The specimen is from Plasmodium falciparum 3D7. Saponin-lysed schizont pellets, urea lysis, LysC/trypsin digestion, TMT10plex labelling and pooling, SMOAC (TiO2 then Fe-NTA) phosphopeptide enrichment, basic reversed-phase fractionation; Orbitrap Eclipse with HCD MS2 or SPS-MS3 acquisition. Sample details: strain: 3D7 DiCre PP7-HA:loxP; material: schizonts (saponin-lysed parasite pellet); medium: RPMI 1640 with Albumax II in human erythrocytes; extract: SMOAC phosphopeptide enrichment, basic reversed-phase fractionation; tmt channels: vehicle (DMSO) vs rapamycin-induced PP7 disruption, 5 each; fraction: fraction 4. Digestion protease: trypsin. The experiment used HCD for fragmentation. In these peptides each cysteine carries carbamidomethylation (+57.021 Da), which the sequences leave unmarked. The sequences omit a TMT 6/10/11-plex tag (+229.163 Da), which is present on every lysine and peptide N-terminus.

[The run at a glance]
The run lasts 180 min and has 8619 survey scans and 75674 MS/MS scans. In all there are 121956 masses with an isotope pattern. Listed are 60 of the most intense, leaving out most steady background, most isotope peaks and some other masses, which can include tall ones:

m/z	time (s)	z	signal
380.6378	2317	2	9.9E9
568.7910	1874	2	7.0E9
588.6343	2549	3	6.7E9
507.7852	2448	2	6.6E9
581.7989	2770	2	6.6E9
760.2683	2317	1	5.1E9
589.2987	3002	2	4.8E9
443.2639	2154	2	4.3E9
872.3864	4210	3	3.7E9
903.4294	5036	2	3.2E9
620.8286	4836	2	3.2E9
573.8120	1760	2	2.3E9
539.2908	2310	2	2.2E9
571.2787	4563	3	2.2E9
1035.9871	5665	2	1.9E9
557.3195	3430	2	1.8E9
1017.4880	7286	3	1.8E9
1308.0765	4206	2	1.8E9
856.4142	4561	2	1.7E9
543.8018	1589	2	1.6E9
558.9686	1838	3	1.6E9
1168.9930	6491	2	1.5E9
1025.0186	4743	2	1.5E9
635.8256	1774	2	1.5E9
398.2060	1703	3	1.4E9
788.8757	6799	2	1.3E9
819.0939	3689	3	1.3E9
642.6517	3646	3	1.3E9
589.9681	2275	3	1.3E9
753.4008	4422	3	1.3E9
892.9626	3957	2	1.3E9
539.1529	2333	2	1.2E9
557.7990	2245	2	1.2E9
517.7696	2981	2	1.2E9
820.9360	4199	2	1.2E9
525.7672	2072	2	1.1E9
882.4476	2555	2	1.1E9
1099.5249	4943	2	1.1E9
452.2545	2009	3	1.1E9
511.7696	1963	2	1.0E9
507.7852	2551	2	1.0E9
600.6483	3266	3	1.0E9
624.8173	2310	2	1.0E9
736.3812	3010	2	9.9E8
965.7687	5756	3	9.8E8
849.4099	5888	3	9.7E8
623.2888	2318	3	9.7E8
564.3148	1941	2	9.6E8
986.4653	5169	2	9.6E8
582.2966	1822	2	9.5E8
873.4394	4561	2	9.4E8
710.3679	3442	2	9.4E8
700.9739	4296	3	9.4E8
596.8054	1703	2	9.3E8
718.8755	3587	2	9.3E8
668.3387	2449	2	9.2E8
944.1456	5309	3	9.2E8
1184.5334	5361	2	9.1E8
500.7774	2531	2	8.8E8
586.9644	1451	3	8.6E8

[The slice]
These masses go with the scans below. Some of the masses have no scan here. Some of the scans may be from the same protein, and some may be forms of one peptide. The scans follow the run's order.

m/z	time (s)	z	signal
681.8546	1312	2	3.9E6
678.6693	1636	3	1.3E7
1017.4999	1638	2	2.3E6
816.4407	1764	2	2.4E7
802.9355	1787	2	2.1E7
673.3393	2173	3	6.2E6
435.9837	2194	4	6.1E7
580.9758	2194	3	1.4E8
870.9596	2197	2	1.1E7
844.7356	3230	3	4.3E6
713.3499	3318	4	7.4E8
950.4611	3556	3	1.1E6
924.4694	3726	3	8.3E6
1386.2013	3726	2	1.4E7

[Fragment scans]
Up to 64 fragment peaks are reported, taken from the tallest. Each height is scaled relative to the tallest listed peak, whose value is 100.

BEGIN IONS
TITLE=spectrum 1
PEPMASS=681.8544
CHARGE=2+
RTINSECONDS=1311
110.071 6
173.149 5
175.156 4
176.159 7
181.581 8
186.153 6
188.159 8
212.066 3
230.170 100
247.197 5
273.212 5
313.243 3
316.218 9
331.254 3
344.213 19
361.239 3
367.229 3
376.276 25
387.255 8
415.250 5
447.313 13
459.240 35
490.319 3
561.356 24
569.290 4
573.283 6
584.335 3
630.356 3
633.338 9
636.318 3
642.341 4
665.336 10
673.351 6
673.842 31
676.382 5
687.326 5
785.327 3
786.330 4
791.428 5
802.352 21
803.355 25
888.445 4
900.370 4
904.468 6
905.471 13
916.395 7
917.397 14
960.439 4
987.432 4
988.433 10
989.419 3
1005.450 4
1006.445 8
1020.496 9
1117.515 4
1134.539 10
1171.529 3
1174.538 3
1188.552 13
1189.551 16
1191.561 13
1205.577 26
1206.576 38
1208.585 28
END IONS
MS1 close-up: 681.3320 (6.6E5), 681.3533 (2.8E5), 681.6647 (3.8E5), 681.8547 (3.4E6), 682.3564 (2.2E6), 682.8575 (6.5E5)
Proposed peptide: NDNNDNAK
ID confidence: confident
Source protein: Ubiquitin-like domain-containing protein (PF3D7_0819600, Q8IB31)
Annotation:
- 230.170: tag ion
- 316.218: a1
- 344.213: b1
- 376.276: y1
- 447.313: y2
- 459.240: b2
- 561.356: y3
- 573.283: b3
- 676.382: y4
- 687.326: b4
- 785.327: b5-NH3
- 802.352: b5
- 904.468: y6
- 916.395: b6
- 987.432: b7

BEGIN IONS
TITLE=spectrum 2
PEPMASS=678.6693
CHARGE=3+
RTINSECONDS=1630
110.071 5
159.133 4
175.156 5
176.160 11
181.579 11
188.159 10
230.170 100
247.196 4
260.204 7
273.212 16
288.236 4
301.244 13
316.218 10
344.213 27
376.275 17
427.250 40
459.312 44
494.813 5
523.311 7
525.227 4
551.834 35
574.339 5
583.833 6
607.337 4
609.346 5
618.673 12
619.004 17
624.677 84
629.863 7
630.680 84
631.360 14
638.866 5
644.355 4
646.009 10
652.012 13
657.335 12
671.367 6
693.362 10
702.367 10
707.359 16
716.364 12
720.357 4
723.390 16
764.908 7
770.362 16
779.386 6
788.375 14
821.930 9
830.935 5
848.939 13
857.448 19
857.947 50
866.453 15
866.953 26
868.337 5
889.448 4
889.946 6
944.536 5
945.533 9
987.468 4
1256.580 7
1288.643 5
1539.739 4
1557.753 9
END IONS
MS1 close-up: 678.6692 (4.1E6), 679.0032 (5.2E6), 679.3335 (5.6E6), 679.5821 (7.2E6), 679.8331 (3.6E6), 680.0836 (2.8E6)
Proposed peptide: NT(ph)NNDNKGDM(ox)K
ID confidence: confident
Source protein: H(+)-exporting diphosphatase (PF3D7_1235200, Q8I570)
Annotation:
- 230.170: tag ion
- 316.218: a1
- 344.213: b1
- 376.275: y1
- 427.250: b2-H3PO4
- 459.312: y2-CH4SO
- 523.311: y2
- 525.227: b2
- 551.834: y6-CH4SO++
- 574.339: y3-CH4SO
- 583.833: y6++
- 631.360: y4-CH4SO
- 646.009: parent-H3PO4+++
- 657.335: parent-CH4SO+++
- 707.359: b9-H3PO4++
- 770.362: b5-H3PO4
- 868.337: b5

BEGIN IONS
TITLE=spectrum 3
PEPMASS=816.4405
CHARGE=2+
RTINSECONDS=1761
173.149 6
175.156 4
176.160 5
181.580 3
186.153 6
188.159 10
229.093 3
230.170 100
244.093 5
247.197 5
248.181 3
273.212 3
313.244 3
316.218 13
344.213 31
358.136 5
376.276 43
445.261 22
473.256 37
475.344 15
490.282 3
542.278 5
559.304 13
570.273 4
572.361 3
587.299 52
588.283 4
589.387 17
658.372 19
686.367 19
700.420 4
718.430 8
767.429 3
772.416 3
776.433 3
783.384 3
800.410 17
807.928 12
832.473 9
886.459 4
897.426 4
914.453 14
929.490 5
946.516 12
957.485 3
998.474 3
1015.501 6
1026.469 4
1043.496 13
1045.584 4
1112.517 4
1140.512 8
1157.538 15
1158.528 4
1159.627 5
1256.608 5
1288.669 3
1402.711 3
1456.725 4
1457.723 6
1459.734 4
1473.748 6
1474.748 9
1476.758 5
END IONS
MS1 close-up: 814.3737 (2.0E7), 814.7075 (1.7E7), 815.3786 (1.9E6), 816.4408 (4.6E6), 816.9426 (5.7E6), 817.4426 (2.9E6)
Proposed peptide: NENVNNENVK
ID confidence: confident
Source protein: Ubiquitin-like domain-containing protein (PF3D7_0819600, Q8IB31)
Annotation:
- 229.093: internal NN
- 230.170: tag ion
- 244.093: internal EN
- 316.218: a1
- 344.213: b1
- 358.136: internal NNE
- 376.276: y1
- 445.261: a2
- 473.256: b2
- 475.344: y2
- 559.304: a3
- 570.273: b3-NH3
- 572.361: y3-NH3
- 587.299: b3
- 589.387: y3
- 658.372: a4
- 686.367: b4
- 700.420: y4-H2O
- 718.430: y4
- 772.416: a5
- 783.384: b5-NH3
- 800.410: b5
- 807.928: parent-NH3++
- 832.473: y5
- 886.459: a6
- 897.426: b6-NH3
- 914.453: b6
- 929.490: y6-NH3
- 946.516: y6
- 1015.501: a7
- 1026.469: b7-NH3
- 1043.496: b7
- 1045.584: y7
- 1140.512: b8-NH3
- 1157.538: b8
- 1159.627: y8
- 1256.608: b9
- 1288.669: y9

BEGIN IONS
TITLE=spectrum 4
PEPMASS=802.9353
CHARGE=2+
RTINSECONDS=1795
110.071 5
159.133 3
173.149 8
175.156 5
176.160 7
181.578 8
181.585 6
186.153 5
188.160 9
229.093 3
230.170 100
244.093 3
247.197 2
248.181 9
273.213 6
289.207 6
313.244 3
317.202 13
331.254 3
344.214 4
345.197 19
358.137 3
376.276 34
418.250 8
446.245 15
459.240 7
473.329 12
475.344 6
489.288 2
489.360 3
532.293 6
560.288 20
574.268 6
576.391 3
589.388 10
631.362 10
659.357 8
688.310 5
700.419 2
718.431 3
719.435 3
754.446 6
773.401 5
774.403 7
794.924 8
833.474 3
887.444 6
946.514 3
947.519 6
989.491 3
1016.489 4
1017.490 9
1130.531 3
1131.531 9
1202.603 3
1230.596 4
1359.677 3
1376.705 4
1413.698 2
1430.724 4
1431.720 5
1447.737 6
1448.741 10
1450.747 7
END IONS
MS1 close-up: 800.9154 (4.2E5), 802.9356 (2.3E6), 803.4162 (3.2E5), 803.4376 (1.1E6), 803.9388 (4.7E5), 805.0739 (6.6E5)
Proposed peptide: SENVNNENVK
ID confidence: confident
Source protein: Ubiquitin-like domain-containing protein (PF3D7_0819600, Q8IB31)
Annotation:
- 230.170: tag ion
- 289.207: a1
- 317.202: b1
- 358.137: internal NNE
- 376.276: y1
- 418.250: a2
- 446.245: b2
- 475.344: y2
- 532.293: a3
- 560.288: b3
- 589.388: y3
- 631.362: a4
- 659.357: b4
- 700.419: y4-H2O
- 718.431: y4
- 773.401: b5
- 887.444: b6
- 946.514: y6
- 1016.489: b7
- 1130.531: b8

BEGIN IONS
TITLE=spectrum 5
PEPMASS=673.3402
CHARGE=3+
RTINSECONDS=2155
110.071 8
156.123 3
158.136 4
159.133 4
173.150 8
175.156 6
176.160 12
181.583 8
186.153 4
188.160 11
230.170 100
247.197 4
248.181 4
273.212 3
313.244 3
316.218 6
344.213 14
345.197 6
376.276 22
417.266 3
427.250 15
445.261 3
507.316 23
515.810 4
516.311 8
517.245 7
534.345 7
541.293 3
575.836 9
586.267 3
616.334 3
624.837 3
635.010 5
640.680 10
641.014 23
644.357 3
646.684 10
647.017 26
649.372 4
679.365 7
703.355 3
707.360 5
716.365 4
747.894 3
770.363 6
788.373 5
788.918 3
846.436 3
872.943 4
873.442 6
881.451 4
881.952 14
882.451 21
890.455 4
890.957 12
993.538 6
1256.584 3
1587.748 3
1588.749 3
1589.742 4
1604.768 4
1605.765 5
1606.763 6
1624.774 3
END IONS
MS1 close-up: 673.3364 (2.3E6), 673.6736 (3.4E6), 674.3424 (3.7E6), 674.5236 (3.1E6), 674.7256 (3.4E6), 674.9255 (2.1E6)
Compared with scan 2, this peptide measures about 15.99 Da lighter. Recurring here: that scan's b1 and y1. Shifted by that mass, divided by the ion's charge: scan 2's y2 to 507.316, y6++ to 575.836.
Proposed peptide: NT(ph)NNDNKGDMK
ID confidence: confident
Source protein: H(+)-exporting diphosphatase (PF3D7_1235200, Q8I570)
Annotation:
- 230.170: tag ion
- 316.218: a1
- 344.213: b1
- 376.276: y1
- 427.250: b2-H3PO4
- 507.316: y2
- 541.293: b3-H3PO4
- 575.836: y6++
- 624.837: y7-NH3++
- 640.680: parent-H3PO4+++
- 641.014: parent-H3PO4+++ isotope
- 644.357: internal DNKG
- 679.365: y4
- 707.360: b9-H3PO4++
- 770.363: b5-H3PO4
- 788.918: y10-H3PO4++

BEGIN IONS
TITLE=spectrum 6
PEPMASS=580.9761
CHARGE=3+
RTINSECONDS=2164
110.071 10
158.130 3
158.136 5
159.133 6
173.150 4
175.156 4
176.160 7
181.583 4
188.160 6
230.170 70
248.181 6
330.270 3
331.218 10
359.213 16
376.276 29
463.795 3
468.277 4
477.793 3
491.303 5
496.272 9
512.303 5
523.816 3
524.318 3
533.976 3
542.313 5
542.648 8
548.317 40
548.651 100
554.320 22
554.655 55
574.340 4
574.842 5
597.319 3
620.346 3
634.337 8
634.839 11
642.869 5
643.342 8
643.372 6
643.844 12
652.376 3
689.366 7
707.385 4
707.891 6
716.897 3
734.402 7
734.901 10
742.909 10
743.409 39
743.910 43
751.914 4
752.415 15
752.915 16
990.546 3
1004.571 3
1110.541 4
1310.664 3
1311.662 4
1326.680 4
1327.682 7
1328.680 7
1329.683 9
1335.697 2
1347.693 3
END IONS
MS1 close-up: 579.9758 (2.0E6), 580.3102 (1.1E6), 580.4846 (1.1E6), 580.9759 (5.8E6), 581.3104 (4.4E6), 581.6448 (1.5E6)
Proposed peptide: EHTKS(ph)EDK
ID confidence: confident
Source protein: Ubiquitin-like domain-containing protein (PF3D7_0819600, Q8IB31)
Annotation:
- 110.071: immonium H
- 230.170: tag ion
- 331.218: a1
- 359.213: b1
- 376.276: y1
- 468.277: a2
- 477.793: b4++
- 491.303: y2
- 496.272: b2
- 512.303: b5-H3PO4++
- 523.816: y5-H3PO4++
- 524.318: y5-H3PO4++ isotope
- 548.317: parent-H3PO4+++
- 574.340: y6-H3PO4++
- 574.842: y6-H3PO4++ isotope
- 597.319: b3
- 620.346: y3
- 634.337: b7-H3PO4++
- 634.839: b7-H3PO4++ isotope
- 642.869: y7-H3PO4++
- 643.372: y7-H3PO4++ isotope
- 689.366: y4-H3PO4

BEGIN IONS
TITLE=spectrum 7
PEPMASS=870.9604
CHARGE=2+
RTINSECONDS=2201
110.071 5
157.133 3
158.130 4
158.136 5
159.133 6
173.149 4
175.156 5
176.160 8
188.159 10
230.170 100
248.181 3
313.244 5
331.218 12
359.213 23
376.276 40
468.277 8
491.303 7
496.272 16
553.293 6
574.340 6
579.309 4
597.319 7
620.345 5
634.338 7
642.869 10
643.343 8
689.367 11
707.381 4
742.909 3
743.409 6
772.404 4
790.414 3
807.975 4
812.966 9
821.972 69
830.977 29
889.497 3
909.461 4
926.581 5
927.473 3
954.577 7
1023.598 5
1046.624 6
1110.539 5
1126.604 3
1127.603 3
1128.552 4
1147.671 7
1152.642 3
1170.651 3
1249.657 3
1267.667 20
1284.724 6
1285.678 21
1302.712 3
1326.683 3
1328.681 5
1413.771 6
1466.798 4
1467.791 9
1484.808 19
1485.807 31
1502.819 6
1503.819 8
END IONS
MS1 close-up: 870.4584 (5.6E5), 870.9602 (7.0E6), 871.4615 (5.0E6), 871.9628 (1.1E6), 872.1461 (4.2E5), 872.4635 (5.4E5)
The same neutral mass as scan 6, at another charge. Recurring here: that scan's b1, b2, b3, y1, y2 and y3.
Proposed peptide: EHTKS(ph)EDK
ID confidence: confident
Source protein: Ubiquitin-like domain-containing protein (PF3D7_0819600, Q8IB31)
Annotation:
- 110.071: immonium H
- 230.170: tag ion
- 331.218: a1
- 359.213: b1
- 376.276: y1
- 468.277: a2
- 491.303: y2
- 496.272: b2
- 574.340: y6-H3PO4++
- 579.309: b3-H2O
- 597.319: b3
- 620.345: y3
- 634.338: b7-H3PO4++
- 642.869: y7-H3PO4++
- 689.367: y4-H3PO4
- 821.972: parent-H3PO4++
- 926.581: a4
- 954.577: b4
- 1023.598: b5-H3PO4
- 1046.624: y5-H3PO4
- 1147.671: y6-H3PO4
- 1152.642: b6-H3PO4
- 1267.667: b7-H3PO4
- 1284.724: y7-H3PO4

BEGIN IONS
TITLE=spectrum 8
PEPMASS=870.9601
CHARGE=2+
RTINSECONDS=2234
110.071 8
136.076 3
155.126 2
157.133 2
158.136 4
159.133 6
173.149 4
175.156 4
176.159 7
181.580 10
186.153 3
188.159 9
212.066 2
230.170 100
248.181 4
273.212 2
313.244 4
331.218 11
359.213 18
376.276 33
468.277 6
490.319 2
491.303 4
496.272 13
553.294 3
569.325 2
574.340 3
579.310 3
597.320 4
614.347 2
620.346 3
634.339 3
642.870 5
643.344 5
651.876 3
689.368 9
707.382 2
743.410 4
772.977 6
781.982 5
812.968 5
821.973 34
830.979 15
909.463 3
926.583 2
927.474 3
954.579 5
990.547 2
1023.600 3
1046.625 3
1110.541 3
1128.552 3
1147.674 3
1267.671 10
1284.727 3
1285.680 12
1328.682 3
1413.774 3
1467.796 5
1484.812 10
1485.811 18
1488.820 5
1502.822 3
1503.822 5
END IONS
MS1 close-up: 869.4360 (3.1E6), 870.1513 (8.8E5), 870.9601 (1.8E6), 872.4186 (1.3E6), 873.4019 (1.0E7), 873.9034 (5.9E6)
The same precursor as scan 7. Recurring here: scan 7's b1, b2, b3, b4, y1, y2 and y3.
Proposed peptide: EHTKS(ph)EDK
ID confidence: confident
Source protein: Ubiquitin-like domain-containing protein (PF3D7_0819600, Q8IB31)
Annotation:
- 110.071: immonium H
- 230.170: tag ion
- 331.218: a1
- 359.213: b1
- 376.276: y1
- 468.277: a2
- 491.303: y2
- 496.272: b2
- 569.325: a3
- 574.340: y6-H3PO4++
- 579.310: b3-H2O
- 597.320: b3
- 620.346: y3
- 634.339: b7-H3PO4++
- 642.870: y7-H3PO4++
- 689.368: y4-H3PO4
- 821.973: parent-H3PO4++
- 926.583: a4
- 954.579: b4
- 1023.600: b5-H3PO4
- 1046.625: y5-H3PO4
- 1147.674: y6-H3PO4
- 1267.671: b7-H3PO4
- 1284.727: y7-H3PO4

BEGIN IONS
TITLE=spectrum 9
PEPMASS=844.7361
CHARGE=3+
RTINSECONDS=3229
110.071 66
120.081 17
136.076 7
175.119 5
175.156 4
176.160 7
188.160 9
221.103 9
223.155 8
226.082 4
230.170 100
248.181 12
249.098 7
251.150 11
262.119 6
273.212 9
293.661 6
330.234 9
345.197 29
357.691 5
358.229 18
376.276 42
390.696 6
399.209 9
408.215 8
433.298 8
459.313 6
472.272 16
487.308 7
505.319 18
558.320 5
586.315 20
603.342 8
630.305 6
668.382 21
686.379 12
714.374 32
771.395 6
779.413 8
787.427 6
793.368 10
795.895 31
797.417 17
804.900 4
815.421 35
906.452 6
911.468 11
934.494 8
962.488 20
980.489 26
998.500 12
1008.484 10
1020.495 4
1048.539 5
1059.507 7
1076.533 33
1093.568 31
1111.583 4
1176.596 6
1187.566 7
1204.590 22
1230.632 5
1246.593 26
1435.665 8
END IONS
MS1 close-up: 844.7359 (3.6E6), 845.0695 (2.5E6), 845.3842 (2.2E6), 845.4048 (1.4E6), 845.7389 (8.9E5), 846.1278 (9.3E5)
Proposed peptide: QNNQTFNQHIS(ph)NEYEK
ID confidence: confident
Source protein: H(+)-exporting diphosphatase (PF3D7_1235200, Q8I570)
Annotation:
- 110.071: immonium H
- 120.081: immonium F
- 136.076: immonium Y
- 223.155: internal HI-CO
- 230.170: tag ion
- 251.150: internal HI
- 262.119: internal FN
- 330.234: a1
- 358.229: b1
- 376.276: y1
- 472.272: b2
- 487.308: y2-H2O
- 505.319: y2
- 558.320: a3
- 586.315: b3
- 668.382: y3
- 686.379: a4
- 714.374: b4
- 779.413: y4-H2O
- 787.427: a5
- 815.421: b5
- 911.468: y5
- 934.494: a6
- 962.488: b6
- 980.489: y6-H3PO4
- 1048.539: a7
- 1059.507: b7-NH3
- 1076.533: b7
- 1093.568: y7-H3PO4
- 1176.596: a8
- 1187.566: b8-NH3
- 1204.590: b8
- 1230.632: y8-H3PO4

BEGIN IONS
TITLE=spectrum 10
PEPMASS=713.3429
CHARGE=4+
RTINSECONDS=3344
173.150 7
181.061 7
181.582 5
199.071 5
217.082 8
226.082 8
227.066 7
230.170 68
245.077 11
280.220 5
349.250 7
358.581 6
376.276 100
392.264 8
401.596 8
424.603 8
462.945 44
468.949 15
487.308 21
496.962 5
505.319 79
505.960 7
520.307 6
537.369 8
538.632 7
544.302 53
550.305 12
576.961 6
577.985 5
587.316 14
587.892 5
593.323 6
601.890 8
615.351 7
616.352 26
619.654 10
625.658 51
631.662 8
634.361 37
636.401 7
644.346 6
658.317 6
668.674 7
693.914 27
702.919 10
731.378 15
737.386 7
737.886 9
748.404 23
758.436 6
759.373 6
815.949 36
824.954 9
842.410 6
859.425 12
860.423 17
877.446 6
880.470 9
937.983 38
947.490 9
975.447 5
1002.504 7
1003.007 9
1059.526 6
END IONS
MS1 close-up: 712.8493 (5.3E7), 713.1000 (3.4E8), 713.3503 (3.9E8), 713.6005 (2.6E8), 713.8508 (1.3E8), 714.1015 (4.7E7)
Proposed peptide: KKEES(ph)DEDEDENEEK with an M+1 precursor
ID confidence: probable
Source protein: Ubiquitin-like domain-containing protein (PF3D7_0819600, Q8IB31)
Annotation:
- 217.082: internal DE-CO
- 227.066: internal DE-H2O
- 230.170: tag ion
- 245.077: internal DE
- 358.581: b3+++
- 376.276: y1
- 401.596: b4+++
- 487.308: y2-H2O
- 505.319: y2
- 537.369: b3++
- 576.961: b8+++
- 601.890: b4++
- 616.352: y3-H2O
- 634.361: y3
- 636.401: b5-H3PO4++
- 658.317: b10+++
- 693.914: b6-H3PO4++
- 731.378: y4-NH3
- 748.404: y4
- 758.436: b7-H3PO4++
- 815.949: b8-H3PO4++
- 860.423: y5-NH3
- 877.446: y5
- 880.470: b9-H3PO4++
- 937.983: b10-H3PO4++
- 975.447: y6-NH3
- 1002.504: b11-H3PO4++
- 1003.007: b11-H3PO4++ isotope
- 1059.526: b12-H3PO4++

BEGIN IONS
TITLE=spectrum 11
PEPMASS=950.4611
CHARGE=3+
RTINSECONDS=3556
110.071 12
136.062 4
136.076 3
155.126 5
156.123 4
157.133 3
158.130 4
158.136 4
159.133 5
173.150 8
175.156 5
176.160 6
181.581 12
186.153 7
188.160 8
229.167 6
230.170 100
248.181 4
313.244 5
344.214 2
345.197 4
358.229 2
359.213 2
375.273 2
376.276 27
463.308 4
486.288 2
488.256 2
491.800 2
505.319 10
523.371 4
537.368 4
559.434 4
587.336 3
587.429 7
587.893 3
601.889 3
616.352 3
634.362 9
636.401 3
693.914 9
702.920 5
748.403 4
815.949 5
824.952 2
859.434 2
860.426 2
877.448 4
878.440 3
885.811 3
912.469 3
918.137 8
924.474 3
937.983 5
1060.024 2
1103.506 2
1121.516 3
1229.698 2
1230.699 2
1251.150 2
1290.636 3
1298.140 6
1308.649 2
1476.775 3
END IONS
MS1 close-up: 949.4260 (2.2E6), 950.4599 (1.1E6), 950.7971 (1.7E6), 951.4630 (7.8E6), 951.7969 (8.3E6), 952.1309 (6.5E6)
Proposed peptide: KKEES(ph)DEDEDENEEK
ID confidence: confident
Source protein: Ubiquitin-like domain-containing protein (PF3D7_0819600, Q8IB31)
Annotation:
- 230.170: tag ion
- 376.276: y1
- 505.319: y2
- 537.368: b3++
- 559.434: a1
- 587.429: b1
- 601.889: b4++
- 616.352: y3-H2O
- 634.362: y3
- 636.401: b5-H3PO4++
- 693.914: b6-H3PO4++
- 748.403: y4
- 815.949: b8-H3PO4++
- 859.434: y5-H2O
- 860.426: y5-NH3
- 877.448: y5
- 937.983: b10-H3PO4++
- 1103.506: y7-H2O
- 1121.516: y7

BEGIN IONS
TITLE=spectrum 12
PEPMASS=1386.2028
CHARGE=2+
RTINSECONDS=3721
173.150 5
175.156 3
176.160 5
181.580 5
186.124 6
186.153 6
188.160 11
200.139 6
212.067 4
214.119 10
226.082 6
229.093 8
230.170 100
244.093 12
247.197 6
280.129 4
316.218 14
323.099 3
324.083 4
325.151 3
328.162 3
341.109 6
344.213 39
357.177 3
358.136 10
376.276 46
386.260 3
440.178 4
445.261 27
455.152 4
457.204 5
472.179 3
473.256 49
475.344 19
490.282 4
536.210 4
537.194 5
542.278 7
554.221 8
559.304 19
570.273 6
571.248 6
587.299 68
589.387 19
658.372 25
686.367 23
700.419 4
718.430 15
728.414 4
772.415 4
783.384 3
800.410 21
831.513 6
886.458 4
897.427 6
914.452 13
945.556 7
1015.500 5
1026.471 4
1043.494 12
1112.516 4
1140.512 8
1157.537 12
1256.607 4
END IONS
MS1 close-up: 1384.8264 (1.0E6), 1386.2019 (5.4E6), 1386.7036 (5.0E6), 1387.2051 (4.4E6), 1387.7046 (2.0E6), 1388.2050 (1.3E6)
Proposed peptide: NENVNNENVNNENVNIENVK
ID confidence: confident
Source protein: Ubiquitin-like domain-containing protein (PF3D7_0819600, Q8IB31)
Annotation:
- 186.124: internal NV-CO
- 214.119: internal NV
- 226.082: internal EN-H2O
- 229.093: internal NN
- 230.170: tag ion
- 244.093: internal EN
- 316.218: a1
- 328.162: internal NVN
- 344.213: b1
- 357.177: internal NIE
- 358.136: internal NNE
- 376.276: y1
- 445.261: a2
- 457.204: internal ENVN
- 472.179: internal NNEN
- 473.256: b2
- 475.344: y2
- 559.304: a3
- 570.273: b3-NH3
- 587.299: b3
- 589.387: y3
- 658.372: a4
- 686.367: b4
- 700.419: y4-H2O
- 718.430: y4
- 772.415: a5
- 783.384: b5-NH3
- 800.410: b5
- 831.513: y5
- 886.458: a6
- 897.427: b6-NH3
- 914.452: b6
- 945.556: y6
- 1015.500: a7
- 1026.471: b7-NH3
- 1043.494: b7
- 1140.512: b8-NH3
- 1157.537: b8
- 1256.607: b9

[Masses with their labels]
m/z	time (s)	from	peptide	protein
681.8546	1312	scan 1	NDNNDNAK	Ubiquitin-like domain-containing protein (Q8IB31)
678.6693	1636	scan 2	NT(ph)NNDNKGDM(ox)K	H(+)-exporting diphosphatase (Q8I570)
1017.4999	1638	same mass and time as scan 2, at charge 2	NT(ph)NNDNKGDM(ox)K	H(+)-exporting diphosphatase (Q8I570)
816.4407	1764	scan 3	NENVNNENVK	Ubiquitin-like domain-containing protein (Q8IB31)
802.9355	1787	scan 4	SENVNNENVK	Ubiquitin-like domain-containing protein (Q8IB31)
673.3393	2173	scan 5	NT(ph)NNDNKGDMK	H(+)-exporting diphosphatase (Q8I570)
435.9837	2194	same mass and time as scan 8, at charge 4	EHTKS(ph)EDK	Ubiquitin-like domain-containing protein (Q8IB31)
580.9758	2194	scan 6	EHTKS(ph)EDK	Ubiquitin-like domain-containing protein (Q8IB31)
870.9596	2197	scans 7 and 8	EHTKS(ph)EDK	Ubiquitin-like domain-containing protein (Q8IB31)
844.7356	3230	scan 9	QNNQTFNQHIS(ph)NEYEK	H(+)-exporting diphosphatase (Q8I570)
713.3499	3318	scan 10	KKEES(ph)DEDEDENEEK with an M+1 precursor	Ubiquitin-like domain-containing protein (Q8IB31)
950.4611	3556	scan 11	KKEES(ph)DEDEDENEEK	Ubiquitin-like domain-containing protein (Q8IB31)
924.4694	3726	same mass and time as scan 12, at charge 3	NENVNNENVNNENVNIENVK	Ubiquitin-like domain-containing protein (Q8IB31)
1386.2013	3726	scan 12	NENVNNENVNNENVNIENVK	Ubiquitin-like domain-containing protein (Q8IB31)

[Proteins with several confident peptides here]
- Scans 1, 3, 4, 6, 7, 8, 10, 11 and 12: 6 peptides of Ubiquitin-like domain-containing protein (PF3D7_0819600, Q8IB31). These scans cover residues 192-206, 209-216 and 228-275 of its 277 residues.
- Scans 2, 5 and 9: 2 peptides of H(+)-exporting diphosphatase (PF3D7_1235200, Q8I570). These scans cover residues 213-228 and 238-248 of its 1057 residues.